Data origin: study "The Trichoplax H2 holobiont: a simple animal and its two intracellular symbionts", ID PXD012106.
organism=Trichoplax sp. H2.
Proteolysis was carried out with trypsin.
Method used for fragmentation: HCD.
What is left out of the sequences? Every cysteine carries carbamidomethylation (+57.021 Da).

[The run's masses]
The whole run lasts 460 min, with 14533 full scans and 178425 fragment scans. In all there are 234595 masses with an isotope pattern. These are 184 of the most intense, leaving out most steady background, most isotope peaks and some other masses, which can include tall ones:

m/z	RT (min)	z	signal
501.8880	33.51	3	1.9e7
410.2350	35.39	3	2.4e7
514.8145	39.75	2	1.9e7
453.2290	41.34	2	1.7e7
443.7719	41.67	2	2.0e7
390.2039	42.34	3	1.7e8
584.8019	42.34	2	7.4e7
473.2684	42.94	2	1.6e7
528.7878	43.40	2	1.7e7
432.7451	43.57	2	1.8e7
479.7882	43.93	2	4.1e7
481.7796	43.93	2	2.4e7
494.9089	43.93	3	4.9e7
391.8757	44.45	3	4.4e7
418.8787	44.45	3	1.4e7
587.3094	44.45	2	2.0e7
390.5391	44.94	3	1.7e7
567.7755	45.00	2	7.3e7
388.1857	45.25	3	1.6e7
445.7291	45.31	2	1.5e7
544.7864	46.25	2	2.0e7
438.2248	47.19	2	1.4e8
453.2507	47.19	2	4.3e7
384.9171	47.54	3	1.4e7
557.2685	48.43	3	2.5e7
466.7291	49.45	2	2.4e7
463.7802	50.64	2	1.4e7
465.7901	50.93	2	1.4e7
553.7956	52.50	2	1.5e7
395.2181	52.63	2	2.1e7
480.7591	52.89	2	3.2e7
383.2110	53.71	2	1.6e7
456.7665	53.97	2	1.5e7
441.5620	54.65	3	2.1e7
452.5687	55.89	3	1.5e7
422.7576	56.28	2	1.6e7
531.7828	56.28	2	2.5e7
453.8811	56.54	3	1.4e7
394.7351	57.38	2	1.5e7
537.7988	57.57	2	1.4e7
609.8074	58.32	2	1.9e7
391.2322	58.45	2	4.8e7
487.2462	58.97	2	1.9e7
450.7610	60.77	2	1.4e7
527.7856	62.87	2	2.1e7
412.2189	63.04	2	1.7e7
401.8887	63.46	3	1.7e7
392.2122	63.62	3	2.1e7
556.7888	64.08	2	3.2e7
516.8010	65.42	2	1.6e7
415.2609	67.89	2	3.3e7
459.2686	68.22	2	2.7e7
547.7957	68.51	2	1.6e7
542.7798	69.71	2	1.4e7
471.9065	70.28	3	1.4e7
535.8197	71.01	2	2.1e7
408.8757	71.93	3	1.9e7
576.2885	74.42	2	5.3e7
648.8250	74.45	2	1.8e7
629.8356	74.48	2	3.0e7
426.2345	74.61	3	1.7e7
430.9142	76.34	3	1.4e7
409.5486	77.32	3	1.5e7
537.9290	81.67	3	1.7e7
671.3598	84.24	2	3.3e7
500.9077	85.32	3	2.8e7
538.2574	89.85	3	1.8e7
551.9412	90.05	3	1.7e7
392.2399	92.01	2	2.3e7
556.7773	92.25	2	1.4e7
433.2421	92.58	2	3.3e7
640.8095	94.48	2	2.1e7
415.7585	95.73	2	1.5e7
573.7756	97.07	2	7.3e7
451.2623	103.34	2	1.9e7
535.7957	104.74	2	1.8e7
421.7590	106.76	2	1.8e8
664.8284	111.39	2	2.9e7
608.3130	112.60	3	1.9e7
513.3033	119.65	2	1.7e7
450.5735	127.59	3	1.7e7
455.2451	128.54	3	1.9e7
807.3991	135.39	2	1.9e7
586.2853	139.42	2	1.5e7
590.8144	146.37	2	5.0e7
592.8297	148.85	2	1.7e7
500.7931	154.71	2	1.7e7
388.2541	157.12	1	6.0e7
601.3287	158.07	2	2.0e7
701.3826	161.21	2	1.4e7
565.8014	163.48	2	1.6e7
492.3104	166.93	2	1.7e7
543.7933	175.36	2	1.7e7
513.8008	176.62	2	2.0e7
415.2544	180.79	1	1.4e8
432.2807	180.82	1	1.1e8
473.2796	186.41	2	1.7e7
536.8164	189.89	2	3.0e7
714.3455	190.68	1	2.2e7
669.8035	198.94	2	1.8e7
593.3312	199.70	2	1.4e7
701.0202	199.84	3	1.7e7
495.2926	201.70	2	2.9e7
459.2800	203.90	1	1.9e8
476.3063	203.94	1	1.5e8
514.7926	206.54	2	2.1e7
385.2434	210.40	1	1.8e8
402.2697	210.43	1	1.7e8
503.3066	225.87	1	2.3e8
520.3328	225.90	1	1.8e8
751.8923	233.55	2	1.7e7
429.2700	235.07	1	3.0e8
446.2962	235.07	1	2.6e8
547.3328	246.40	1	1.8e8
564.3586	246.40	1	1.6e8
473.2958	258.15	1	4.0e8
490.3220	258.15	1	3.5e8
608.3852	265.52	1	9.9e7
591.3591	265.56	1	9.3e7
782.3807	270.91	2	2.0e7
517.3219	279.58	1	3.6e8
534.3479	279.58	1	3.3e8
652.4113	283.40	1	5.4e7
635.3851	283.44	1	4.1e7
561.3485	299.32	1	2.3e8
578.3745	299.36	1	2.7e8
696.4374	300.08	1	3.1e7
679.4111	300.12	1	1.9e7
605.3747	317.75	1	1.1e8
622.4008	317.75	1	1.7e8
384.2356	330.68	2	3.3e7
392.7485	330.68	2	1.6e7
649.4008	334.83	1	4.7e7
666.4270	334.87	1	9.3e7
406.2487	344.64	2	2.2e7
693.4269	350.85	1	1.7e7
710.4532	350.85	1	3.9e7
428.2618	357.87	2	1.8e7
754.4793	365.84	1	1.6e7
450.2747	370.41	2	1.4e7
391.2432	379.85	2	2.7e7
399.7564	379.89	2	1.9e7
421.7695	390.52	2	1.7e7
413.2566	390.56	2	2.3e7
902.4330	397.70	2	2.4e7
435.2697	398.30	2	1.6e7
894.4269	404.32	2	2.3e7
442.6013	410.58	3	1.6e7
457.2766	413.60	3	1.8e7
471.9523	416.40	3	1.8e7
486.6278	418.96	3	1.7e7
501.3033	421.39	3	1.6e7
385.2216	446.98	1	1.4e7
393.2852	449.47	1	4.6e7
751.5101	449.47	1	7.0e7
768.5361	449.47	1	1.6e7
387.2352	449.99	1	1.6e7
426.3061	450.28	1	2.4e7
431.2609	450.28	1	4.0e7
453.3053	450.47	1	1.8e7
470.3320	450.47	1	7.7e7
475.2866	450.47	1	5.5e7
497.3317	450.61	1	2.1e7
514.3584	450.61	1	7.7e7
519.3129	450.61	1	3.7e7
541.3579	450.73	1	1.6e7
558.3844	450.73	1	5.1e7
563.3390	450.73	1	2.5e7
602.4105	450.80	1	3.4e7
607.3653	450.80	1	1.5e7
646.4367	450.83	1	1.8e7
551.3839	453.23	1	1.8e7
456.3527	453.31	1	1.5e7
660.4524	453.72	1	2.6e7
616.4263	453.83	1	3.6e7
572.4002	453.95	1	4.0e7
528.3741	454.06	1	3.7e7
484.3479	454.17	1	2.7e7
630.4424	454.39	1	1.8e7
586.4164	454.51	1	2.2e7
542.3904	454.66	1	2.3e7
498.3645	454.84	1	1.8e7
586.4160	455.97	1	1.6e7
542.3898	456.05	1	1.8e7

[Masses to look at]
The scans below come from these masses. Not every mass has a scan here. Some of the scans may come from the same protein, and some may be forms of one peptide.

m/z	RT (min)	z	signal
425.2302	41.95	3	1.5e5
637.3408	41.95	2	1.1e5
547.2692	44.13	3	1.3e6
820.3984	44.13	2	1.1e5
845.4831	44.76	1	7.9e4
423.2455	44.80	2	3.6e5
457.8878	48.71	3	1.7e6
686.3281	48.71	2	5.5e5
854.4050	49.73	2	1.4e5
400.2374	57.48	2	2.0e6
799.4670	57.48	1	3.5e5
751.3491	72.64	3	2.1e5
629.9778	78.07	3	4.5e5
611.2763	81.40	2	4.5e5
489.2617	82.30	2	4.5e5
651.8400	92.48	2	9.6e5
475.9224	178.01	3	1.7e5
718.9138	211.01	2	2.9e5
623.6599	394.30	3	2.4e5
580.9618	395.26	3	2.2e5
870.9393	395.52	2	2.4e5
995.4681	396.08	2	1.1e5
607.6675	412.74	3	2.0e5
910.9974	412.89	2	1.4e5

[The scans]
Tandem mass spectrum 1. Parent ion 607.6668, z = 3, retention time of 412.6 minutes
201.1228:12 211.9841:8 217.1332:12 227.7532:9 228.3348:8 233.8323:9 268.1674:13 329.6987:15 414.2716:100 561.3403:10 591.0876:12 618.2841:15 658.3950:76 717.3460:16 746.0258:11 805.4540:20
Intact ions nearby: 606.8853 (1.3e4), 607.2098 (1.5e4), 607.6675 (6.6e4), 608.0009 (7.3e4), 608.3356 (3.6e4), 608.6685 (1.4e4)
Candidate: M(+15.99)LEDLVVSLFPFPGIK [90%]
Source protein: Signal peptidase complex subunit 1 (TRIADDRAFT_57735, B3S097, Trichoplax adhaerens)
Fragment annotation:
201.1228 12 SL internal
211.9841 8 unassigned
217.1332 12 unassigned
227.7532 9 unassigned
228.3348 8 unassigned
233.8323 9 unassigned
268.1674 13 PGI internal
329.6987 15 y6^2
414.2716 100 y4
561.3403 10 y5
591.0876 12 unassigned
618.2841 15 b5
658.3950 76 y6
717.3460 16 b6
746.0258 11 unassigned
805.4540 20 y7

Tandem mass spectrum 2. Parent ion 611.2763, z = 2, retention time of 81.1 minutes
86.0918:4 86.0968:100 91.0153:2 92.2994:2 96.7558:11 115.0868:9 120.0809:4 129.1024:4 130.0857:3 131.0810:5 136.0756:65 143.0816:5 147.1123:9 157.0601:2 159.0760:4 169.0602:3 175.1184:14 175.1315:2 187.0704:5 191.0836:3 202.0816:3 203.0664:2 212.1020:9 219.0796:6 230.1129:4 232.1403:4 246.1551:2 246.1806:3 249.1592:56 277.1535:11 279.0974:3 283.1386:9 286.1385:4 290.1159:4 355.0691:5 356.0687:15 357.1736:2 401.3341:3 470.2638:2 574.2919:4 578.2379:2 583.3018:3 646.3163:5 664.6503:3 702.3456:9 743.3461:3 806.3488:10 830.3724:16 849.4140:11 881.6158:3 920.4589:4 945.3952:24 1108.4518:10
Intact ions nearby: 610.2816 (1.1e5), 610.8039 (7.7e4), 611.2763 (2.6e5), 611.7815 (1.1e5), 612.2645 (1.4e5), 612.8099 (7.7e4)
Candidate: IYDSCSSYVK [99%]
Source protein: Glutamyl-tRNA synthetase (TRIADDRAFT_54976, B3RQG2, Trichoplax adhaerens)
Fragment annotation:
86.0918 4 unassigned
86.0968 100 imm L/I
91.0153 2 unassigned
92.2994 2 unassigned
96.7558 11 unassigned
115.0868 9 unassigned
120.0809 4 unassigned
129.1024 4 y1-H2O
130.0857 3 y1-NH3
131.0810 5 unassigned
136.0756 65 imm Y
143.0816 5 unassigned
147.1123 9 y1
157.0601 2 unassigned
159.0760 4 unassigned
169.0602 3 unassigned
175.1184 14 unassigned
175.1315 2 unassigned
187.0704 5 unassigned
191.0836 3 unassigned
202.0816 3 unassigned
203.0664 2 DS internal
212.1020 9 unassigned
219.0796 6 unassigned
230.1129 4 unassigned
232.1403 4 unassigned
246.1551 2 unassigned
246.1806 3 y2
249.1592 56 a2
277.1535 11 b2
279.0974 3 YD internal
283.1386 9 unassigned
286.1385 4 unassigned
290.1159 4 unassigned
355.0691 5 unassigned
356.0687 15 unassigned
357.1736 2 unassigned
401.3341 3 unassigned
470.2638 2 unassigned
574.2919 4 unassigned
578.2379 2 unassigned
583.3018 3 y5
646.3163 5 unassigned
664.6503 3 unassigned
702.3456 9 unassigned
743.3461 3 y6
806.3488 10 unassigned
830.3724 16 y7
849.4140 11 unassigned
881.6158 3 unassigned
920.4589 4 unassigned
945.3952 24 y8
1108.4518 10 y9
Apparently also in the isolation window: AASAAFQENVGR [z=2] - 143.0816 -> b2, 175.1184 -> y1, 230.1129 -> b3, 232.1403 -> y2, 574.2919 -> y5, 702.3456 -> y6, 849.4140 -> y7, 920.4589 -> y8

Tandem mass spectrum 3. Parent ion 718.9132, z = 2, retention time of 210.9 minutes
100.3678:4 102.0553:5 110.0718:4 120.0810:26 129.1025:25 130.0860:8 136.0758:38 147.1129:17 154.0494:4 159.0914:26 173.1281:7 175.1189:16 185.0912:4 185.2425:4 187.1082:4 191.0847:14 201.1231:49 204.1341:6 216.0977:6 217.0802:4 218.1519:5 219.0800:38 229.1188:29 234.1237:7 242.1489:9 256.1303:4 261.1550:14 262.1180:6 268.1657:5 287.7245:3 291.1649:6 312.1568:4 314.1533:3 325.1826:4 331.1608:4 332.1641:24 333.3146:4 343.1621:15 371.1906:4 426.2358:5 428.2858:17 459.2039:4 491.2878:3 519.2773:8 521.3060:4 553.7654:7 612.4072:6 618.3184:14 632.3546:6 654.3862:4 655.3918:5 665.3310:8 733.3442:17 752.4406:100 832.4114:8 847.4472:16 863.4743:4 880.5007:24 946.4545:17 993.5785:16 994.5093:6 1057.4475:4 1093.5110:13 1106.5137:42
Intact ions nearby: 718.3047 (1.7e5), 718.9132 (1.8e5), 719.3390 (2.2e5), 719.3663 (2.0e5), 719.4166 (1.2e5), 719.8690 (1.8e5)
Candidate: TTAGLLQPPLGNVR [90%]
Source protein: Uncharacterized protein (TRIADDRAFT_23113, B3RSZ3, Trichoplax adhaerens)
Fragment annotation:
100.3678 4 unassigned
102.0553 5 unassigned
110.0718 4 unassigned
120.0810 26 unassigned
129.1025 25 unassigned
130.0860 8 unassigned
136.0758 38 unassigned
147.1129 17 unassigned
154.0494 4 unassigned
159.0914 26 unassigned
173.1281 7 unassigned
175.1189 16 y1
185.0912 4 b2-H2O
185.2425 4 unassigned
187.1082 4 unassigned
191.0847 14 unassigned
201.1231 49 unassigned
204.1341 6 unassigned
216.0977 6 unassigned
217.0802 4 unassigned
218.1519 5 unassigned
219.0800 38 unassigned
229.1188 29 unassigned
234.1237 7 unassigned
242.1489 9 AGL internal
256.1303 4 b3-H2O
261.1550 14 unassigned
262.1180 6 unassigned
268.1657 5 PLG internal
287.7245 3 unassigned
291.1649 6 unassigned
312.1568 4 unassigned
314.1533 3 unassigned
325.1826 4 unassigned
331.1608 4 b4
332.1641 24 unassigned
333.3146 4 unassigned
343.1621 15 unassigned
371.1906 4 unassigned
426.2358 5 b5-H2O
428.2858 17 unassigned
459.2039 4 unassigned
491.2878 3 unassigned
519.2773 8 unassigned
521.3060 4 unassigned
553.7654 7 unassigned
612.4072 6 unassigned
618.3184 14 unassigned
632.3546 6 unassigned
654.3862 4 unassigned
655.3918 5 y6
665.3310 8 unassigned
733.3442 17 unassigned
752.4406 100 y7
832.4114 8 unassigned
847.4472 16 unassigned
863.4743 4 y8-NH3
880.5007 24 y8
946.4545 17 unassigned
993.5785 16 y9
994.5093 6 unassigned
1057.4475 4 unassigned
1093.5110 13 unassigned
1106.5137 42 unassigned

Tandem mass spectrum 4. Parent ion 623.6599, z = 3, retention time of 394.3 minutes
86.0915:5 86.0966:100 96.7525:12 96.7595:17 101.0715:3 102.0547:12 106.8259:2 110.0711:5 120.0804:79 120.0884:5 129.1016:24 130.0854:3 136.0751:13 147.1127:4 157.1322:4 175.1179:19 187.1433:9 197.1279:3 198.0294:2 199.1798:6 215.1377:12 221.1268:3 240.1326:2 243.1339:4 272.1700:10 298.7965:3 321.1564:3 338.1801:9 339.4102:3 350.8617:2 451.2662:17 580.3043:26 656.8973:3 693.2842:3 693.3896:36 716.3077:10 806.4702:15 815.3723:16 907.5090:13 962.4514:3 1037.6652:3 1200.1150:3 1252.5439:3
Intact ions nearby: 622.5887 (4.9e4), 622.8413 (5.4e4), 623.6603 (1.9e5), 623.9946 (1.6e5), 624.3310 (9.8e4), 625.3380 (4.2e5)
Candidate: KEAEEEVFTILELYR [99%]
Source protein: Glutamyl-tRNA synthetase (TRIADDRAFT_54976, B3RQG2, Trichoplax adhaerens)
Fragment annotation:
86.0915 5 unassigned
86.0966 100 imm L/I
96.7525 12 unassigned
96.7595 17 unassigned
101.0715 3 unassigned
102.0547 12 imm E
106.8259 2 unassigned
110.0711 5 unassigned
120.0804 79 imm F
120.0884 5 unassigned
129.1016 24 unassigned
130.0854 3 unassigned
136.0751 13 imm Y
147.1127 4 unassigned
157.1322 4 unassigned
175.1179 19 y1
187.1433 9 TI-CO internal
197.1279 3 TI-H2O internal
198.0294 2 unassigned
199.1798 6 unassigned
215.1377 12 TI internal
221.1268 3 unassigned
240.1326 2 b2-H2O
243.1339 4 LE internal
272.1700 10 unassigned
298.7965 3 unassigned
321.1564 3 y2-NH3
338.1801 9 y2
339.4102 3 unassigned
350.8617 2 unassigned
451.2662 17 y3
580.3043 26 y4
656.8973 3 unassigned
693.2842 3 unassigned
693.3896 36 y5
716.3077 10 b6
806.4702 15 y6
815.3723 16 b7
907.5090 13 y7
962.4514 3 b8
1037.6652 3 unassigned
1200.1150 3 unassigned
1252.5439 3 unassigned

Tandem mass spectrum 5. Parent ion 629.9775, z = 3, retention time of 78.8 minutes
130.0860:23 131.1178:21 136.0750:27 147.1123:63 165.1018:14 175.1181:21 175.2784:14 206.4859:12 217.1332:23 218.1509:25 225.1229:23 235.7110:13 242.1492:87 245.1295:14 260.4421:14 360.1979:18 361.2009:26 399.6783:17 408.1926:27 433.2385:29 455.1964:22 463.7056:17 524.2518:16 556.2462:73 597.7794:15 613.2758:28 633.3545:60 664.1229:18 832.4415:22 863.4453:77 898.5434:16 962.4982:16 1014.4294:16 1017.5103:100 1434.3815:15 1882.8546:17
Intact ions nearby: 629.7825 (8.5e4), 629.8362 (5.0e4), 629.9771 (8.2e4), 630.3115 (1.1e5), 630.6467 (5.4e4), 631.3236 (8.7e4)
Candidate: FQEHQQQVTESIASQK [90%]
Source protein: Mitochondrial import inner membrane translocase subunit (TRIADDRAFT_26324, B3S0F2, Trichoplax adhaerens)
Fragment annotation:
130.0860 23 y1-NH3
131.1178 21 unassigned
136.0750 27 unassigned
147.1123 63 y1
165.1018 14 unassigned
175.1181 21 unassigned
175.2784 14 unassigned
206.4859 12 unassigned
217.1332 23 unassigned
218.1509 25 unassigned
225.1229 23 unassigned
235.7110 13 unassigned
242.1492 87 unassigned
245.1295 14 unassigned
260.4421 14 unassigned
360.1979 18 unassigned
361.2009 26 unassigned
399.6783 17 b6^2
408.1926 27 unassigned
433.2385 29 y4
455.1964 22 b7-NH3^2
463.7056 17 b7^2
524.2518 16 unassigned
556.2462 73 unassigned
597.7794 15 unassigned
613.2758 28 unassigned
633.3545 60 y6
664.1229 18 unassigned
832.4415 22 unassigned
863.4453 77 y8
898.5434 16 unassigned
962.4982 16 unassigned
1014.4294 16 unassigned
1017.5103 100 unassigned
1434.3815 15 unassigned
1882.8546 17 unassigned

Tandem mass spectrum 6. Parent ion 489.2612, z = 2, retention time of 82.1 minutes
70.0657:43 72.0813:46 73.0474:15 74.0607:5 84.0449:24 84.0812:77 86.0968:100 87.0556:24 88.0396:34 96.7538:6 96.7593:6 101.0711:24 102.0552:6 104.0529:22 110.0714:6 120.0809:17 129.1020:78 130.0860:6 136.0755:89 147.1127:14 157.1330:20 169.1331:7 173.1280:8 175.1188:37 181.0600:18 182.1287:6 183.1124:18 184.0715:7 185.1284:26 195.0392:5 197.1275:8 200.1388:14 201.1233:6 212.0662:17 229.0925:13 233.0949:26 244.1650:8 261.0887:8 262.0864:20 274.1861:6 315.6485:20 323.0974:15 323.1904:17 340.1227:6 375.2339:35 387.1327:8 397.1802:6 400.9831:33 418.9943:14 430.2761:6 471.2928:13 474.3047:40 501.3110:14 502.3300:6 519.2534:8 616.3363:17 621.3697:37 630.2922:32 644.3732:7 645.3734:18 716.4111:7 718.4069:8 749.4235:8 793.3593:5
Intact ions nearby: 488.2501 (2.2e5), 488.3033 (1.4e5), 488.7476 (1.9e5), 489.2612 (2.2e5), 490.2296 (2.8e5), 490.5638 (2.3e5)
Candidate: NNQFVTVR [99%]
Source protein: Glutamyl-tRNA synthetase (TRIADDRAFT_54976, B3RQG2, Trichoplax adhaerens)
Fragment annotation:
70.0657 43 unassigned
72.0813 46 imm V
73.0474 15 unassigned
74.0607 5 imm T
84.0449 24 imm Q-NH3
84.0812 77 unassigned
86.0968 100 unassigned
87.0556 24 a1
88.0396 34 unassigned
96.7538 6 unassigned
96.7593 6 unassigned
101.0711 24 imm Q
102.0552 6 unassigned
104.0529 22 unassigned
110.0714 6 unassigned
120.0809 17 imm F
129.1020 78 unassigned
130.0860 6 unassigned
136.0755 89 unassigned
147.1127 14 unassigned
157.1330 20 unassigned
169.1331 7 unassigned
173.1280 8 unassigned
175.1188 37 y1
181.0600 18 unassigned
182.1287 6 unassigned
183.1124 18 unassigned
184.0715 7 unassigned
185.1284 26 unassigned
195.0392 5 unassigned
197.1275 8 unassigned
200.1388 14 unassigned
201.1233 6 unassigned
212.0662 17 b2-NH3
229.0925 13 b2
233.0949 26 unassigned
244.1650 8 unassigned
261.0887 8 unassigned
262.0864 20 unassigned
274.1861 6 y2
315.6485 20 unassigned
323.0974 15 unassigned
323.1904 17 unassigned
340.1227 6 b3-NH3
375.2339 35 y3
387.1327 8 unassigned
397.1802 6 unassigned
400.9831 33 unassigned
418.9943 14 unassigned
430.2761 6 unassigned
471.2928 13 unassigned
474.3047 40 y4
501.3110 14 unassigned
502.3300 6 unassigned
519.2534 8 unassigned
616.3363 17 unassigned
621.3697 37 y5
630.2922 32 unassigned
644.3732 7 unassigned
645.3734 18 unassigned
716.4111 7 unassigned
718.4069 8 unassigned
749.4235 8 y6
793.3593 5 unassigned

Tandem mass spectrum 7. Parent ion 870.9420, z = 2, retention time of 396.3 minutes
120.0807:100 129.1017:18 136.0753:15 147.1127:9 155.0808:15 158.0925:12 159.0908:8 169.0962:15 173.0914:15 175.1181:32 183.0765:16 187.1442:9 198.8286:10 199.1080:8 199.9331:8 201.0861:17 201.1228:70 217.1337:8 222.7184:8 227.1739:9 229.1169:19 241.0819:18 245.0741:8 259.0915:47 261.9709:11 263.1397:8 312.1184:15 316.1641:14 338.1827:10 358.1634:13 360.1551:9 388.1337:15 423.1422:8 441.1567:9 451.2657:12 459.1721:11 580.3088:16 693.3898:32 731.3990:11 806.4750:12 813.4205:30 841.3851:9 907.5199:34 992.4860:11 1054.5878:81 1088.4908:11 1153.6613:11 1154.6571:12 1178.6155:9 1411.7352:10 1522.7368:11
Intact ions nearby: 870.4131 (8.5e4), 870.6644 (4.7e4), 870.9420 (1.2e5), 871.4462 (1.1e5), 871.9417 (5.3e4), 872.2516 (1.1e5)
Relative to scan 4, the neutral mass is about 128.09 Da lighter. Recurring here: scan 4's y1, y2, y3, y4, y5, y6 and y7.
Candidate: EAEEEVFTILELYR [99%]
Source protein: Glutamyl-tRNA synthetase (TRIADDRAFT_54976, B3RQG2, Trichoplax adhaerens)
Fragment annotation:
120.0807 100 imm F
129.1017 18 unassigned
136.0753 15 imm Y
147.1127 9 unassigned
155.0808 15 unassigned
158.0925 12 y1-NH3
159.0908 8 unassigned
169.0962 15 unassigned
173.0914 15 a2
175.1181 32 y1
183.0765 16 b2-H2O
187.1442 9 unassigned
198.8286 10 unassigned
199.1080 8 unassigned
199.9331 8 unassigned
201.0861 17 b2
201.1228 70 EV-CO internal
217.1337 8 unassigned
222.7184 8 unassigned
227.1739 9 IL internal
229.1169 19 EV internal
241.0819 18 EE-H2O internal
245.0741 8 unassigned
259.0915 47 EE internal
261.9709 11 unassigned
263.1397 8 unassigned
312.1184 15 b3-H2O
316.1641 14 unassigned
338.1827 10 y2
358.1634 13 unassigned
360.1551 9 unassigned
388.1337 15 EEE internal
423.1422 8 unassigned
441.1567 9 b4-H2O
451.2657 12 y3
459.1721 11 b4
580.3088 16 y4
693.3898 32 y5
731.3990 11 unassigned
806.4750 12 y6
813.4205 30 unassigned
841.3851 9 unassigned
907.5199 34 y7
992.4860 11 unassigned
1054.5878 81 y8
1088.4908 11 unassigned
1153.6613 11 y9
1154.6571 12 y9 M+1
1178.6155 9 unassigned
1411.7352 10 y11
1522.7368 11 unassigned

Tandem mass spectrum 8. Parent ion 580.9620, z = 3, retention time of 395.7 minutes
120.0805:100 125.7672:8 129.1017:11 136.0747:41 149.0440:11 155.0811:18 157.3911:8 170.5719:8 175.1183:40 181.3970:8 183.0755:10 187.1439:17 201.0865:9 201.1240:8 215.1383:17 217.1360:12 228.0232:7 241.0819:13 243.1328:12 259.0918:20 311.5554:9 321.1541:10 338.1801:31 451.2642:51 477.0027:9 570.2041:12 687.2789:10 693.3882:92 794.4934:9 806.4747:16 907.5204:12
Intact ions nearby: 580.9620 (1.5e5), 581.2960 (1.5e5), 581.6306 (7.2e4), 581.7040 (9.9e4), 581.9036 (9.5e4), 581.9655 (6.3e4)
The same neutral mass as scan 7, in a different charge state. Recurring here: scan 7's b2, y1, y2, y3, y5, y6 and y7.
Candidate: EAEEEVFTILELYR [99%]
Source protein: Glutamyl-tRNA synthetase (TRIADDRAFT_54976, B3RQG2, Trichoplax adhaerens)
Fragment annotation:
120.0805 100 imm F
125.7672 8 unassigned
129.1017 11 unassigned
136.0747 41 imm Y
149.0440 11 unassigned
155.0811 18 unassigned
157.3911 8 unassigned
170.5719 8 unassigned
175.1183 40 y1
181.3970 8 unassigned
183.0755 10 b2-H2O
187.1439 17 TI-CO internal
201.0865 9 b2
201.1240 8 unassigned
215.1383 17 TI internal
217.1360 12 unassigned
228.0232 7 unassigned
241.0819 13 EE-H2O internal
243.1328 12 LE internal
259.0918 20 EE internal
311.5554 9 unassigned
321.1541 10 y2-NH3
338.1801 31 y2
451.2642 51 y3
477.0027 9 unassigned
570.2041 12 b5-H2O
687.2789 10 b6
693.3882 92 y5
794.4934 9 unassigned
806.4747 16 y6
907.5204 12 y7

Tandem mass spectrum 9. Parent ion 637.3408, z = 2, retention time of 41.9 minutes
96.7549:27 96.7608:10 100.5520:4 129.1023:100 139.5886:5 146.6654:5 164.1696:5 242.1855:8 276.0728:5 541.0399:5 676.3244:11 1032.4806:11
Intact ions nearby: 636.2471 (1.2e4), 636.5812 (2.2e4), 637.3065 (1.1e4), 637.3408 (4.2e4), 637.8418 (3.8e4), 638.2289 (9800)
Candidate: LKNEITEQGNK [60%]
Source protein: Glutamyl-tRNA synthetase (TRIADDRAFT_54976, B3RQG2, Trichoplax adhaerens), if the peptide is right
Fragment annotation:
96.7549 27 unassigned
96.7608 10 unassigned
100.5520 4 unassigned
129.1023 100 y1-H2O
139.5886 5 unassigned
146.6654 5 unassigned
164.1696 5 unassigned
242.1855 8 b2
276.0728 5 unassigned
541.0399 5 unassigned
676.3244 11 y6
1032.4806 11 y9

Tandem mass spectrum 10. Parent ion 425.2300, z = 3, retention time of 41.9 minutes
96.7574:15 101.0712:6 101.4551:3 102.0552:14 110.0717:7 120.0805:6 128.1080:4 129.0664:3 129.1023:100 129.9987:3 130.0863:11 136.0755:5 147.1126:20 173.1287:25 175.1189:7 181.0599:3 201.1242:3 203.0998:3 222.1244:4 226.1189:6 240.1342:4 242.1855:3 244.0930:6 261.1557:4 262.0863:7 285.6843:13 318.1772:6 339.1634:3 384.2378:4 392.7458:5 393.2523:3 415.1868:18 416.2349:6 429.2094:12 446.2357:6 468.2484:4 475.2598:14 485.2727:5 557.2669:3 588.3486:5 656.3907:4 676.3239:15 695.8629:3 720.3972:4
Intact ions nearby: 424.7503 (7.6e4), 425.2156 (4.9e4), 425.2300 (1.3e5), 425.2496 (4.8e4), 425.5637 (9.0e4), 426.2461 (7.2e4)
Candidate: LKNEITEQGNK [99%]
Source protein: Glutamyl-tRNA synthetase (TRIADDRAFT_54976, B3RQG2, Trichoplax adhaerens)
Fragment annotation:
96.7574 15 unassigned
101.0712 6 imm Q
101.4551 3 unassigned
102.0552 14 imm E
110.0717 7 unassigned
120.0805 6 unassigned
128.1080 4 unassigned
129.0664 3 unassigned
129.1023 100 y1-H2O
129.9987 3 unassigned
130.0863 11 y1-NH3
136.0755 5 unassigned
147.1126 20 y1
173.1287 25 unassigned
175.1189 7 unassigned
181.0599 3 unassigned
201.1242 3 unassigned
203.0998 3 unassigned
222.1244 4 unassigned
226.1189 6 unassigned
240.1342 4 unassigned
242.1855 3 b2
244.0930 6 unassigned
261.1557 4 y2
262.0863 7 unassigned
285.6843 13 unassigned
318.1772 6 y3
339.1634 3 unassigned
384.2378 4 unassigned
392.7458 5 unassigned
393.2523 3 unassigned
415.1868 18 unassigned
416.2349 6 unassigned
429.2094 12 y4-NH3
446.2357 6 y4
468.2484 4 b4-NH3
475.2598 14 unassigned
485.2727 5 b4
557.2669 3 y5-H2O
588.3486 5 unassigned
656.3907 4 unassigned
676.3239 15 y6
695.8629 3 unassigned
720.3972 4 unassigned

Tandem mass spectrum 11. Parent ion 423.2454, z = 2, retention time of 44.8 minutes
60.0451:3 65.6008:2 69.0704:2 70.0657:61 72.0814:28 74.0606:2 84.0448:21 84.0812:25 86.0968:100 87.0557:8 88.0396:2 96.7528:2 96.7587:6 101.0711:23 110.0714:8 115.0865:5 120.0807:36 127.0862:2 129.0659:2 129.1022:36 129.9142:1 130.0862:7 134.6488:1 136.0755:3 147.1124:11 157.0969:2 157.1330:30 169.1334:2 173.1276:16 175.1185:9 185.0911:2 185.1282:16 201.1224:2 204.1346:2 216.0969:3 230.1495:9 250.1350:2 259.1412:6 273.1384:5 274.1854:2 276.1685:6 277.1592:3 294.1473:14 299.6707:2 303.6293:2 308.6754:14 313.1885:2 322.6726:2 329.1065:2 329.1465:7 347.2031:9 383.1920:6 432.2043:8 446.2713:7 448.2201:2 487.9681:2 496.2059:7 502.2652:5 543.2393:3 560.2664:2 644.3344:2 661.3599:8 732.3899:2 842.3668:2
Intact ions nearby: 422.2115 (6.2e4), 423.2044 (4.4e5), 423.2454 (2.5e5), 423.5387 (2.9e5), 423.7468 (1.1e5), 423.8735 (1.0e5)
Candidate: IANTVATR [99%]
Source protein: Uncharacterized protein (TRIADDRAFT_23113, B3RSZ3, Trichoplax adhaerens)
Fragment annotation:
60.0451 3 unassigned
65.6008 2 unassigned
69.0704 2 unassigned
70.0657 61 unassigned
72.0814 28 imm V
74.0606 2 imm T
84.0448 21 unassigned
84.0812 25 unassigned
86.0968 100 imm L/I
87.0557 8 imm N
88.0396 2 unassigned
96.7528 2 unassigned
96.7587 6 unassigned
101.0711 23 unassigned
110.0714 8 unassigned
115.0865 5 unassigned
120.0807 36 unassigned
127.0862 2 unassigned
129.0659 2 unassigned
129.1022 36 unassigned
129.9142 1 unassigned
130.0862 7 unassigned
134.6488 1 unassigned
136.0755 3 unassigned
147.1124 11 unassigned
157.0969 2 unassigned
157.1330 30 a2
169.1334 2 unassigned
173.1276 16 unassigned
175.1185 9 y1
185.0911 2 unassigned
185.1282 16 b2
201.1224 2 unassigned
204.1346 2 unassigned
216.0969 3 unassigned
230.1495 9 unassigned
250.1350 2 unassigned
259.1412 6 y2-NH3
273.1384 5 unassigned
274.1854 2 unassigned
276.1685 6 y2
277.1592 3 unassigned
294.1473 14 unassigned
299.6707 2 unassigned
303.6293 2 unassigned
308.6754 14 unassigned
313.1885 2 unassigned
322.6726 2 y6-NH3^2
329.1065 2 unassigned
329.1465 7 unassigned
347.2031 9 y3
383.1920 6 b4-NH3
432.2043 8 unassigned
446.2713 7 y4
448.2201 2 unassigned
487.9681 2 unassigned
496.2059 7 unassigned
502.2652 5 unassigned
543.2393 3 unassigned
560.2664 2 unassigned
644.3344 2 y6-NH3
661.3599 8 y6
732.3899 2 unassigned
842.3668 2 unassigned

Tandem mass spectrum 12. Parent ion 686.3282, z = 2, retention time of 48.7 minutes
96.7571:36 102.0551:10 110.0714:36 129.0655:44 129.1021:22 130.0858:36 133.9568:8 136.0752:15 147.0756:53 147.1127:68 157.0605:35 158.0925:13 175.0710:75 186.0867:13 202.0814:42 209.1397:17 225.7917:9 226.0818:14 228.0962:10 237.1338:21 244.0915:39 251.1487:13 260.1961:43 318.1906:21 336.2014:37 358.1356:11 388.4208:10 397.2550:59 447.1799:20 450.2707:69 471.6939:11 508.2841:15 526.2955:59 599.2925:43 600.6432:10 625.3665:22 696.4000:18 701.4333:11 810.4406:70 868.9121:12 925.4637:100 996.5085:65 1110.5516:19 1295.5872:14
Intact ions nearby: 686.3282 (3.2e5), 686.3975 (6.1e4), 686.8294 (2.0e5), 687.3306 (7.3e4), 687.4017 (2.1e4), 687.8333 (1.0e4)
Candidate: SSSNADNAVEHIK [99%]
Source protein: Glutamyl-tRNA synthetase (TRIADDRAFT_54976, B3RQG2, Trichoplax adhaerens)
Fragment annotation:
96.7571 36 unassigned
102.0551 10 imm E
110.0714 36 imm H
129.0655 44 unassigned
129.1021 22 y1-H2O
130.0858 36 y1-NH3
133.9568 8 unassigned
136.0752 15 unassigned
147.0756 53 a2
147.1127 68 y1
157.0605 35 b2-H2O
158.0925 13 NA-CO internal
175.0710 75 b2
186.0867 13 NA internal
202.0814 42 SN internal
209.1397 17 unassigned
225.7917 9 unassigned
226.0818 14 unassigned
228.0962 10 unassigned
237.1338 21 unassigned
244.0915 39 b3-H2O
251.1487 13 HI internal
260.1961 43 y2
318.1906 21 unassigned
336.2014 37 unassigned
358.1356 11 b4-H2O
388.4208 10 unassigned
397.2550 59 y3
447.1799 20 b5
450.2707 69 unassigned
471.6939 11 unassigned
508.2841 15 y4-H2O
526.2955 59 y4
599.2925 43 y11^2
600.6432 10 unassigned
625.3665 22 y5
696.4000 18 y6
701.4333 11 unassigned
810.4406 70 y7
868.9121 12 unassigned
925.4637 100 y8
996.5085 65 y9
1110.5516 19 y10
1295.5872 14 unassigned

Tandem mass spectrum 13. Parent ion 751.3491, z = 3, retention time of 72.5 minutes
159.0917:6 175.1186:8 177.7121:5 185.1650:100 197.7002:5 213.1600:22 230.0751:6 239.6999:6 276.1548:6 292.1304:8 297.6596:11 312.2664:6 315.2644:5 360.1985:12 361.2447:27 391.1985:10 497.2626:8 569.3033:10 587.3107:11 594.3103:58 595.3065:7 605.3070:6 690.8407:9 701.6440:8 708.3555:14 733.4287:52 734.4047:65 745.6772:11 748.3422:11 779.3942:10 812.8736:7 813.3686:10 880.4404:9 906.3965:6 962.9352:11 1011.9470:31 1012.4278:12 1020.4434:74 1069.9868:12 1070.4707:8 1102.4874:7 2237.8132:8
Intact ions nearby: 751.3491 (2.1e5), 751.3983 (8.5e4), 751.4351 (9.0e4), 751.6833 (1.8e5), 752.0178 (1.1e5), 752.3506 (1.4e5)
Candidate: IVDNWEDNEKETANPHGQR [99%]
Source protein: Uncharacterized protein (TRIADDRAFT_23113, B3RSZ3, Trichoplax adhaerens)
Fragment annotation:
159.0917 6 imm W
175.1186 8 y1
177.7121 5 unassigned
185.1650 100 a2
197.7002 5 unassigned
213.1600 22 b2
230.0751 6 unassigned
239.6999 6 unassigned
276.1548 6 unassigned
292.1304 8 unassigned
297.6596 11 y5^2
312.2664 6 unassigned
315.2644 5 unassigned
360.1985 12 y3
361.2447 27 unassigned
391.1985 10 unassigned
497.2626 8 y4
569.3033 10 unassigned
587.3107 11 unassigned
594.3103 58 y5
595.3065 7 unassigned
605.3070 6 unassigned
690.8407 9 y12^2
701.6440 8 unassigned
708.3555 14 y6
733.4287 52 unassigned
734.4047 65 unassigned
745.6772 11 precursor-NH3^3
748.3422 11 y13^2
779.3942 10 y7
812.8736 7 y14^2
813.3686 10 y14^2 M+1
880.4404 9 y8
906.3965 6 unassigned
962.9352 11 y16^2
1011.9470 31 y17-NH3^2
1012.4278 12 unassigned
1020.4434 74 y17^2
1069.9868 12 y18^2
1070.4707 8 unassigned
1102.4874 7 unassigned
2237.8132 8 unassigned

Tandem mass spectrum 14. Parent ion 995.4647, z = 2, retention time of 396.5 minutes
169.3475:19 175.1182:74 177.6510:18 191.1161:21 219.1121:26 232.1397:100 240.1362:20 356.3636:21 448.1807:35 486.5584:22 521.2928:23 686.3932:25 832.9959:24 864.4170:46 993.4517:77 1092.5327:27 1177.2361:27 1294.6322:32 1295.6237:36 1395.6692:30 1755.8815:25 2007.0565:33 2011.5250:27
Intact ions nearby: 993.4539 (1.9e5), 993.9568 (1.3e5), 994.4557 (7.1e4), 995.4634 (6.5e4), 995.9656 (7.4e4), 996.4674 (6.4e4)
Candidate: FAGGDFTTTVEAFIDAN(+0.98)GR [98%]
Source protein: Glutamyl-tRNA synthetase (TRIADDRAFT_54976, B3RQG2, Trichoplax adhaerens)
Fragment annotation:
169.3475 19 unassigned
175.1182 74 y1
177.6510 18 unassigned
191.1161 21 a2
219.1121 26 b2
232.1397 100 y2
240.1362 20 unassigned
356.3636 21 unassigned
448.1807 35 b5
486.5584 22 unassigned
521.2928 23 unassigned
686.3932 25 unassigned
832.9959 24 unassigned
864.4170 46 y8
993.4517 77 y9
1092.5327 27 y10
1177.2361 27 unassigned
1294.6322 32 y12
1295.6237 36 unassigned
1395.6692 30 y13
1755.8815 25 unassigned
2007.0565 33 unassigned
2011.5250 27 unassigned

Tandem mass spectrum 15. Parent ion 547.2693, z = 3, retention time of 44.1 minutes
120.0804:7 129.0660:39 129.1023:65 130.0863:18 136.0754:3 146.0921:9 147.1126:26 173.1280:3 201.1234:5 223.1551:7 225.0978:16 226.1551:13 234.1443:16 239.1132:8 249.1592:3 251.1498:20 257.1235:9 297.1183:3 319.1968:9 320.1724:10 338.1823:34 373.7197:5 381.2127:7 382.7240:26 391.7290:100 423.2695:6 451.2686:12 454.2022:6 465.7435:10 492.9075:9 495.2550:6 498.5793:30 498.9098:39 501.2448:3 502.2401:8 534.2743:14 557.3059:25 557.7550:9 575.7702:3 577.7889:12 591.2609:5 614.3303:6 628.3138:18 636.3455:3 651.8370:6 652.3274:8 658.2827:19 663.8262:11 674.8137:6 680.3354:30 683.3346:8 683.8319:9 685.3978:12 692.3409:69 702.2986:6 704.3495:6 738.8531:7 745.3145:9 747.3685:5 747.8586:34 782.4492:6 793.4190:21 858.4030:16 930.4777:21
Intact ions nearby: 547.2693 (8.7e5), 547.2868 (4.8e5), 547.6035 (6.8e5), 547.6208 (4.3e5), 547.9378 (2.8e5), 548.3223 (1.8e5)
Candidate: GAQGATSHHLGQNFSK [99%]
Source protein: Glutamyl-tRNA synthetase (TRIADDRAFT_54976, B3RQG2, Trichoplax adhaerens)
Fragment annotation:
120.0804 7 imm F
129.0660 39 b2
129.1023 65 y1-H2O
130.0863 18 y1-NH3
136.0754 3 unassigned
146.0921 9 unassigned
147.1126 26 y1
173.1280 3 unassigned
201.1234 5 unassigned
223.1551 7 HL-CO internal
225.0978 16 SH internal
226.1551 13 unassigned
234.1443 16 y2
239.1132 8 b3-H2O
249.1592 3 unassigned
251.1498 20 HL internal
257.1235 9 b3
297.1183 3 b4-NH3
319.1968 9 unassigned
320.1724 10 unassigned
338.1823 34 unassigned
373.7197 5 unassigned
381.2127 7 y3
382.7240 26 unassigned
391.7290 100 unassigned
423.2695 6 unassigned
451.2686 12 unassigned
454.2022 6 unassigned
465.7435 10 y8^2
492.9075 9 unassigned
495.2550 6 y4
498.5793 30 unassigned
498.9098 39 unassigned
501.2448 3 unassigned
502.2401 8 unassigned
534.2743 14 y9^2
557.3059 25 unassigned
557.7550 9 unassigned
575.7702 3 unassigned
577.7889 12 y10^2
591.2609 5 unassigned
614.3303 6 unassigned
628.3138 18 y11^2
636.3455 3 unassigned
651.8370 6 unassigned
652.3274 8 unassigned
658.2827 19 unassigned
663.8262 11 y12^2
674.8137 6 unassigned
680.3354 30 y6
683.3346 8 y13-H2O^2
683.8319 9 y13-NH3^2
685.3978 12 unassigned
692.3409 69 y13^2
702.2986 6 unassigned
704.3495 6 unassigned
738.8531 7 unassigned
745.3145 9 unassigned
747.3685 5 y14-H2O^2
747.8586 34 y14-NH3^2
782.4492 6 unassigned
793.4190 21 y7
858.4030 16 unassigned
930.4777 21 y8
Apparently also in the isolation window: ISHLYEDPKTHTAK [z=3] - 201.1234 -> b2, 319.1968 -> y3, 338.1823 -> b3, 451.2686 -> b4, 557.3059 -> y5, 614.3303 -> b5, 685.3978 -> y6, 782.4492 -> y7, 858.4030 -> b7

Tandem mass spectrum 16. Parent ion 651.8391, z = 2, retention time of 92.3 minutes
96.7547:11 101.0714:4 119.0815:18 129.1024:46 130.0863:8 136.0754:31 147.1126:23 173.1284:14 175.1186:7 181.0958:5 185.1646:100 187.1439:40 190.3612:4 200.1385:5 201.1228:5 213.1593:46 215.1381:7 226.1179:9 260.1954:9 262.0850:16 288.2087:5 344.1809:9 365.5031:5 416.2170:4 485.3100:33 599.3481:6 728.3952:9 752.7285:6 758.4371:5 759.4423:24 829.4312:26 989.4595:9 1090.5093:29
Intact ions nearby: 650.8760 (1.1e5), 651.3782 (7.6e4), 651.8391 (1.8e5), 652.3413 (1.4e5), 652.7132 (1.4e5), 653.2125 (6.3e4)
Candidate: LVTCTENPQLK [99%]
Source protein: Uncharacterized protein (TRIADDRAFT_23113, B3RSZ3, Trichoplax adhaerens)
Fragment annotation:
96.7547 11 unassigned
101.0714 4 imm Q
119.0815 18 unassigned
129.1024 46 y1-H2O
130.0863 8 y1-NH3
136.0754 31 unassigned
147.1126 23 y1
173.1284 14 VT-CO internal
175.1186 7 unassigned
181.0958 5 unassigned
185.1646 100 a2
187.1439 40 unassigned
190.3612 4 unassigned
200.1385 5 unassigned
201.1228 5 VT internal
213.1593 46 b2
215.1381 7 unassigned
226.1179 9 PQ internal
260.1954 9 y2
262.0850 16 TC internal
288.2087 5 unassigned
344.1809 9 unassigned
365.5031 5 unassigned
416.2170 4 unassigned
485.3100 33 y4
599.3481 6 y5
728.3952 9 y6
752.7285 6 unassigned
758.4371 5 unassigned
759.4423 24 unassigned
829.4312 26 y7
989.4595 9 y8
1090.5093 29 y9

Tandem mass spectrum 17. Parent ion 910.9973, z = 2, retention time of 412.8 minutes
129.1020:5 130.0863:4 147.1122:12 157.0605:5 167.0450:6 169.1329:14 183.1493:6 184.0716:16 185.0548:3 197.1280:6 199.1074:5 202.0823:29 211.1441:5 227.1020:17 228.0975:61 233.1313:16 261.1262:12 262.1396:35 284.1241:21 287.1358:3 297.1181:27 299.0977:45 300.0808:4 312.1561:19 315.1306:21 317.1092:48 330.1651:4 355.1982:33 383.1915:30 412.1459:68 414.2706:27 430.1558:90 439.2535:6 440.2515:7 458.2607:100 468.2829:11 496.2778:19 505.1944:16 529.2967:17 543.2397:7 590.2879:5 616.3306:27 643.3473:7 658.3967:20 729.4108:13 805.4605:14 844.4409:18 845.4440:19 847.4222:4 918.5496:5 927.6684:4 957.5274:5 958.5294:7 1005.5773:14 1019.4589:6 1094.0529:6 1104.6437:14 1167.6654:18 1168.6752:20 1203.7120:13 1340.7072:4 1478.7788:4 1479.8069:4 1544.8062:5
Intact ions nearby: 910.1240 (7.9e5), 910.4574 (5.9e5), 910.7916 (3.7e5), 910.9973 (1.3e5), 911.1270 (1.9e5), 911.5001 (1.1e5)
Same neutral mass as scan 1, in a different charge state and at about the same time. The peaks in common include that scan's y4, y6 and y7.
Candidate: M(+15.99)LEDLVVSLFPFPGIK [90%]
Source protein: Signal peptidase complex subunit 1 (TRIADDRAFT_57735, B3S097, Trichoplax adhaerens)
Fragment annotation:
129.1020 5 y1-H2O
130.0863 4 y1-NH3
147.1122 12 y1
157.0605 5 unassigned
167.0450 6 unassigned
169.1329 14 unassigned
183.1493 6 unassigned
184.0716 16 unassigned
185.0548 3 unassigned
197.1280 6 b2-CH4SO
199.1074 5 unassigned
202.0823 29 unassigned
211.1441 5 unassigned
227.1020 17 unassigned
228.0975 61 unassigned
233.1313 16 a2
261.1262 12 b2
262.1396 35 unassigned
284.1241 21 unassigned
287.1358 3 unassigned
297.1181 27 unassigned
299.0977 45 unassigned
300.0808 4 unassigned
312.1561 19 unassigned
315.1306 21 unassigned
317.1092 48 unassigned
330.1651 4 unassigned
355.1982 33 unassigned
383.1915 30 unassigned
412.1459 68 unassigned
414.2706 27 y4
430.1558 90 unassigned
439.2535 6 unassigned
440.2515 7 unassigned
458.2607 100 unassigned
468.2829 11 unassigned
496.2778 19 unassigned
505.1944 16 b4
529.2967 17 unassigned
543.2397 7 unassigned
590.2879 5 unassigned
616.3306 27 unassigned
643.3473 7 unassigned
658.3967 20 y6
729.4108 13 unassigned
805.4605 14 y7
844.4409 18 unassigned
845.4440 19 unassigned
847.4222 4 unassigned
918.5496 5 y8
927.6684 4 unassigned
957.5274 5 unassigned
958.5294 7 unassigned
1005.5773 14 y9
1019.4589 6 unassigned
1094.0529 6 unassigned
1104.6437 14 y10
1167.6654 18 unassigned
1168.6752 20 unassigned
1203.7120 13 y11
1340.7072 4 unassigned
1478.7788 4 unassigned
1479.8069 4 unassigned
1544.8062 5 unassigned

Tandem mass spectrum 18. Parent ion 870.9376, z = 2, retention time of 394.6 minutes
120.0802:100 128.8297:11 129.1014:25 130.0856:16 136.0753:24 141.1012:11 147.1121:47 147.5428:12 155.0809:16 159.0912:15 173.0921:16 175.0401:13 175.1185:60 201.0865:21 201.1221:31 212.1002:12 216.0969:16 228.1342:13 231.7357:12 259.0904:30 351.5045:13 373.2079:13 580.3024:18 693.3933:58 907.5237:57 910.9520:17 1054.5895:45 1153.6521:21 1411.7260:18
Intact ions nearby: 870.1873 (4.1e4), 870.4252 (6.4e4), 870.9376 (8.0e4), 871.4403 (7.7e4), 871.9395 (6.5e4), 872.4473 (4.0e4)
The same neutral mass as scan 8, at another charge. Shared peaks include scan 8's b2, y1, y5 and y7.
Candidate: EAEEEVFTILELYR [99%]
Source protein: Glutamyl-tRNA synthetase (TRIADDRAFT_54976, B3RQG2, Trichoplax adhaerens)
Fragment annotation:
120.0802 100 imm F
128.8297 11 unassigned
129.1014 25 unassigned
130.0856 16 unassigned
136.0753 24 imm Y
141.1012 11 unassigned
147.1121 47 unassigned
147.5428 12 unassigned
155.0809 16 unassigned
159.0912 15 unassigned
173.0921 16 a2
175.0401 13 unassigned
175.1185 60 y1
201.0865 21 b2
201.1221 31 unassigned
212.1002 12 unassigned
216.0969 16 unassigned
228.1342 13 unassigned
231.7357 12 unassigned
259.0904 30 EE internal
351.5045 13 unassigned
373.2079 13 unassigned
580.3024 18 y4
693.3933 58 y5
907.5237 57 y7
910.9520 17 unassigned
1054.5895 45 y8
1153.6521 21 y9
1411.7260 18 y11

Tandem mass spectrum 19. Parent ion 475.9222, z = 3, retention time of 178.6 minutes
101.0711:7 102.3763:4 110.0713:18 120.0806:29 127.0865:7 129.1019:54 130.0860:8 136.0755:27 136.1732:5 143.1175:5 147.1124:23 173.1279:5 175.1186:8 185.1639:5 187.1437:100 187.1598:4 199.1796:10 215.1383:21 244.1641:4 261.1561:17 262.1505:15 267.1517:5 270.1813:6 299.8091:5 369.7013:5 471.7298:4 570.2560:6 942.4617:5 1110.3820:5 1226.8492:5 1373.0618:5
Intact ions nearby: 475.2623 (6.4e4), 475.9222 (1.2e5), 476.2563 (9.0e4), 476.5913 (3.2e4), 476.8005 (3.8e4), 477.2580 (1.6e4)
Candidate: TLGVLCLVHGDNK [90%]
Source protein: Glutamyl-tRNA synthetase (TRIADDRAFT_54976, B3RQG2, Trichoplax adhaerens)
Fragment annotation:
101.0711 7 unassigned
102.3763 4 unassigned
110.0713 18 imm H
120.0806 29 unassigned
127.0865 7 unassigned
129.1019 54 y1-H2O
130.0860 8 y1-NH3
136.0755 27 unassigned
136.1732 5 unassigned
143.1175 5 unassigned
147.1124 23 y1
173.1279 5 unassigned
175.1186 8 unassigned
185.1639 5 unassigned
187.1437 100 a2
187.1598 4 unassigned
199.1796 10 unassigned
215.1383 21 b2
244.1641 4 a3
261.1561 17 y2
262.1505 15 unassigned
267.1517 5 unassigned
270.1813 6 LGV internal
299.8091 5 unassigned
369.7013 5 unassigned
471.7298 4 y8^2
570.2560 6 y5
942.4617 5 y8
1110.3820 5 unassigned
1226.8492 5 unassigned
1373.0618 5 unassigned

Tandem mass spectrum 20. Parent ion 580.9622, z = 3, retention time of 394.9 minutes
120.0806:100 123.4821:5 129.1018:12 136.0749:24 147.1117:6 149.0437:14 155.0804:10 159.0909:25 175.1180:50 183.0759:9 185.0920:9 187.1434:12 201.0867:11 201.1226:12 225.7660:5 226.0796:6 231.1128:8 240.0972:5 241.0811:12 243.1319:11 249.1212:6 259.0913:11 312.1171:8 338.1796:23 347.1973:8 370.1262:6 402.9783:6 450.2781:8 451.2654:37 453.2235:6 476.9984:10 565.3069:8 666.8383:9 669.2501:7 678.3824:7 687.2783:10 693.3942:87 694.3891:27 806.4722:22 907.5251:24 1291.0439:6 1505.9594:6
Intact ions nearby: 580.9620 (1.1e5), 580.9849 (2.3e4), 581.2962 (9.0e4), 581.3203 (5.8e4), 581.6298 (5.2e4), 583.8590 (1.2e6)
Same precursor as scan 8. Recurring here: that scan's b2, b6, y1, y2, y3, y5, y6 and y7.
Candidate: EAEEEVFTILELYR [99%]
Source protein: Glutamyl-tRNA synthetase (TRIADDRAFT_54976, B3RQG2, Trichoplax adhaerens)
Fragment annotation:
120.0806 100 imm F
123.4821 5 unassigned
129.1018 12 unassigned
136.0749 24 imm Y
147.1117 6 unassigned
149.0437 14 unassigned
155.0804 10 unassigned
159.0909 25 unassigned
175.1180 50 y1
183.0759 9 b2-H2O
185.0920 9 unassigned
187.1434 12 unassigned
201.0867 11 b2
201.1226 12 unassigned
225.7660 5 unassigned
226.0796 6 unassigned
231.1128 8 FT-H2O internal
240.0972 5 unassigned
241.0811 12 EE-H2O internal
243.1319 11 LE internal
249.1212 6 FT internal
259.0913 11 EE internal
312.1171 8 b3-H2O
338.1796 23 y2
347.1973 8 y5^2
370.1262 6 unassigned
402.9783 6 unassigned
450.2781 8 unassigned
451.2654 37 y3
453.2235 6 unassigned
476.9984 10 unassigned
565.3069 8 unassigned
666.8383 9 unassigned
669.2501 7 unassigned
678.3824 7 unassigned
687.2783 10 b6
693.3942 87 y5
694.3891 27 unassigned
806.4722 22 y6
907.5251 24 y7
1291.0439 6 unassigned
1505.9594 6 unassigned

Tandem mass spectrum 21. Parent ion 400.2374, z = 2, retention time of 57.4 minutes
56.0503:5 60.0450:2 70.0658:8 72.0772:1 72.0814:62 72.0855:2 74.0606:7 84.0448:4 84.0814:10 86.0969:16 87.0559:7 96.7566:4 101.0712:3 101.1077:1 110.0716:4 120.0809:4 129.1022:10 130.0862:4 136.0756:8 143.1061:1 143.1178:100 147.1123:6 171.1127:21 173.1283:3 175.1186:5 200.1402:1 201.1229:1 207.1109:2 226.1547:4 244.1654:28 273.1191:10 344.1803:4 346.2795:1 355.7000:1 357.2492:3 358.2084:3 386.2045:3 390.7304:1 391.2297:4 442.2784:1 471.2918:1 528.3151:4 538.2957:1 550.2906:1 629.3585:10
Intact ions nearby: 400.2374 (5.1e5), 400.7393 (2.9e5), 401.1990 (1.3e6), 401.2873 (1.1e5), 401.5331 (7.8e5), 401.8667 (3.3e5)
Candidate: AVTGNLPK [99%]
Source protein: Uncharacterized protein (TRIADDRAFT_23113, B3RSZ3, Trichoplax adhaerens)
Fragment annotation:
56.0503 5 unassigned
60.0450 2 unassigned
70.0658 8 imm P
72.0772 1 unassigned
72.0814 62 imm V
72.0855 2 unassigned
74.0606 7 imm T
84.0448 4 unassigned
84.0814 10 imm K-NH3
86.0969 16 imm L/I
87.0559 7 imm N
96.7566 4 unassigned
101.0712 3 unassigned
101.1077 1 imm K
110.0716 4 unassigned
120.0809 4 unassigned
129.1022 10 y1-H2O
130.0862 4 y1-NH3
136.0756 8 unassigned
143.1061 1 unassigned
143.1178 100 a2
147.1123 6 y1
171.1127 21 b2
173.1283 3 VT-CO internal
175.1186 5 unassigned
200.1402 1 unassigned
201.1229 1 VT internal
207.1109 2 unassigned
226.1547 4 y2-H2O
244.1654 28 y2
273.1191 10 TGN internal
344.1803 4 unassigned
346.2795 1 unassigned
355.7000 1 unassigned
357.2492 3 y3
358.2084 3 unassigned
386.2045 3 TGNL internal
390.7304 1 unassigned
391.2297 4 precursor-H2O^2
442.2784 1 unassigned
471.2918 1 y4
528.3151 4 y5
538.2957 1 b6-H2O
550.2906 1 unassigned
629.3585 10 y6

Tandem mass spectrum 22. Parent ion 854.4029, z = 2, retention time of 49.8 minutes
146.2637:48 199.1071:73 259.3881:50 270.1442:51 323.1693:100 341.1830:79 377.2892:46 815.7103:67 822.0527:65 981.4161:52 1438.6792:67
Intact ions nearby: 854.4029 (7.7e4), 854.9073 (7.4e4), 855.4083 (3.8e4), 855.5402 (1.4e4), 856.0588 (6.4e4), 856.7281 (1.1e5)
Candidate: TPAATSNTTASSQEVDK [60%]
Source protein: Glutamyl-tRNA synthetase (TRIADDRAFT_54976, B3RQG2, Trichoplax adhaerens), if the peptide is right
Fragment annotation:
146.2637 48 unassigned
199.1071 73 b2
259.3881 50 unassigned
270.1442 51 b3
323.1693 100 b4-H2O
341.1830 79 b4
377.2892 46 unassigned
815.7103 67 unassigned
822.0527 65 unassigned
981.4161 52 unassigned
1438.6792 67 y14

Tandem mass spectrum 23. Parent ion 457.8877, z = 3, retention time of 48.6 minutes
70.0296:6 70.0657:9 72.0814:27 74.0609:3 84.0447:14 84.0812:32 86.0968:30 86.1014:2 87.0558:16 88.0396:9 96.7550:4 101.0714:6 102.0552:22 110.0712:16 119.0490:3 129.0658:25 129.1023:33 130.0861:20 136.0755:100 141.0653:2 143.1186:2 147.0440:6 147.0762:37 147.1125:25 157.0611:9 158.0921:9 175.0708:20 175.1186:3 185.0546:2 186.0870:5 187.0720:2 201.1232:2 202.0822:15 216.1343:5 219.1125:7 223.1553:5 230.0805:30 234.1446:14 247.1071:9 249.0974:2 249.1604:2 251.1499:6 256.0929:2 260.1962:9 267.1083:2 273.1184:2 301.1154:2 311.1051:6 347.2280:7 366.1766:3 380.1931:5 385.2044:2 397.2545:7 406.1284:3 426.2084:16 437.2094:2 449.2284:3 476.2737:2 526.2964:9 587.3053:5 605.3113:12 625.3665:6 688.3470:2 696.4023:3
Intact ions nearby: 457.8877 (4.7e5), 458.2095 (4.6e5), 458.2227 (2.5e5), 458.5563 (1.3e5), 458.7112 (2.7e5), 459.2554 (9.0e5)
Same neutral mass as scan 12, at another charge and at about the same time. Recurring here: that scan's b2, y1, y2, y3, y4, y5 and y6.
Candidate: SSSNADNAVEHIK [99%]
Source protein: Glutamyl-tRNA synthetase (TRIADDRAFT_54976, B3RQG2, Trichoplax adhaerens)
Fragment annotation:
70.0296 6 unassigned
70.0657 9 unassigned
72.0814 27 imm V
74.0609 3 y1^2
84.0447 14 imm E-H2O
84.0812 32 imm K-NH3
86.0968 30 imm L/I
86.1014 2 unassigned
87.0558 16 imm N
88.0396 9 imm D
96.7550 4 unassigned
101.0714 6 unassigned
102.0552 22 imm E
110.0712 16 imm H
119.0490 3 unassigned
129.0658 25 unassigned
129.1023 33 y1-H2O
130.0861 20 y1-NH3
136.0755 100 unassigned
141.0653 2 unassigned
143.1186 2 unassigned
147.0440 6 unassigned
147.0762 37 a2
147.1125 25 y1
157.0611 9 b2-H2O
158.0921 9 unassigned
175.0708 20 b2
175.1186 3 unassigned
185.0546 2 unassigned
186.0870 5 unassigned
187.0720 2 unassigned
201.1232 2 unassigned
202.0822 15 unassigned
216.1343 5 unassigned
219.1125 7 unassigned
223.1553 5 unassigned
230.0805 30 unassigned
234.1446 14 unassigned
247.1071 9 unassigned
249.0974 2 unassigned
249.1604 2 unassigned
251.1499 6 unassigned
256.0929 2 unassigned
260.1962 9 y2
267.1083 2 unassigned
273.1184 2 SNA internal
301.1154 2 NAD internal
311.1051 6 unassigned
347.2280 7 unassigned
366.1766 3 VEH internal
380.1931 5 EHI internal
385.2044 2 unassigned
397.2545 7 y3
406.1284 3 unassigned
426.2084 16 unassigned
437.2094 2 unassigned
449.2284 3 unassigned
476.2737 2 unassigned
526.2964 9 y4
587.3053 5 unassigned
605.3113 12 unassigned
625.3665 6 y5
688.3470 2 unassigned
696.4023 3 y6

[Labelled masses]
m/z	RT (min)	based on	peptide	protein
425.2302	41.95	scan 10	LKNEITEQGNK	Glutamyl-tRNA synthetase (B3RQG2)
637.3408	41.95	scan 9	LKNEITEQGNK (uncertain)	Glutamyl-tRNA synthetase (B3RQG2), if the peptide is right
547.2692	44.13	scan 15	GAQGATSHHLGQNFSK	Glutamyl-tRNA synthetase (B3RQG2)
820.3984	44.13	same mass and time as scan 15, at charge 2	GAQGATSHHLGQNFSK	Glutamyl-tRNA synthetase (B3RQG2)
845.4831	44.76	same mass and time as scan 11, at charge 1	IANTVATR	Uncharacterized protein (B3RSZ3)
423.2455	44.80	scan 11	IANTVATR	Uncharacterized protein (B3RSZ3)
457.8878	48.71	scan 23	SSSNADNAVEHIK	Glutamyl-tRNA synthetase (B3RQG2)
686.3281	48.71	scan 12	SSSNADNAVEHIK	Glutamyl-tRNA synthetase (B3RQG2)
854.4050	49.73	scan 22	TPAATSNTTASSQEVDK (uncertain)	Glutamyl-tRNA synthetase (B3RQG2), if the peptide is right
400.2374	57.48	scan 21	AVTGNLPK	Uncharacterized protein (B3RSZ3)
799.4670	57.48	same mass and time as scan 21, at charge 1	AVTGNLPK	Uncharacterized protein (B3RSZ3)
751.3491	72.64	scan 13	IVDNWEDNEKETANPHGQR	Uncharacterized protein (B3RSZ3)
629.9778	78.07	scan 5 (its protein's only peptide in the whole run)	FQEHQQQVTESIASQK	Mitochondrial import inner membrane translocase subunit (B3S0F2) (rests on one peptide)
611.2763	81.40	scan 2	IYDSCSSYVK	Glutamyl-tRNA synthetase (B3RQG2)
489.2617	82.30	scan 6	NNQFVTVR	Glutamyl-tRNA synthetase (B3RQG2)
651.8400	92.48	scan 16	LVTCTENPQLK	Uncharacterized protein (B3RSZ3)
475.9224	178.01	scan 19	TLGVLCLVHGDNK	Glutamyl-tRNA synthetase (B3RQG2)
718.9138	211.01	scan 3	TTAGLLQPPLGNVR	Uncharacterized protein (B3RSZ3)
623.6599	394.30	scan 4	KEAEEEVFTILELYR	Glutamyl-tRNA synthetase (B3RQG2)
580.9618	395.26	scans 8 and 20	EAEEEVFTILELYR	Glutamyl-tRNA synthetase (B3RQG2)
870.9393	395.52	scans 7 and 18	EAEEEVFTILELYR	Glutamyl-tRNA synthetase (B3RQG2)
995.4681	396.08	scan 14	FAGGDFTTTVEAFIDAN(+0.98)GR	Glutamyl-tRNA synthetase (B3RQG2)
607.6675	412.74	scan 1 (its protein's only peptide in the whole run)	M(+15.99)LEDLVVSLFPFPGIK	Signal peptidase complex subunit 1 (B3S097) (rests on one peptide)
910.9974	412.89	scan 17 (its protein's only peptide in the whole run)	M(+15.99)LEDLVVSLFPFPGIK	Signal peptidase complex subunit 1 (B3S097) (rests on one peptide)

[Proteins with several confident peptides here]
- Scans 2, 4, 6, 7, 8, 10, 12, 14, 15, 18, 19, 20 and 23: 9 peptides of Glutamyl-tRNA synthetase (TRIADDRAFT_54976, B3RQG2, Trichoplax adhaerens). These scans cover residues 737-747, 1007-1021, 1043-1077, 1105-1117, 1149-1158, 1202-1209 and 1216-1228 of its 1241 residues. Scans 9 and 22 may belong here too.
- Scans 3, 11, 13, 16 and 21: 5 peptides of Uncharacterized protein (TRIADDRAFT_23113, B3RSZ3, Trichoplax adhaerens). These scans cover residues 169-179, 332-345, 430-448, 458-465 and 531-538 of its 633 residues.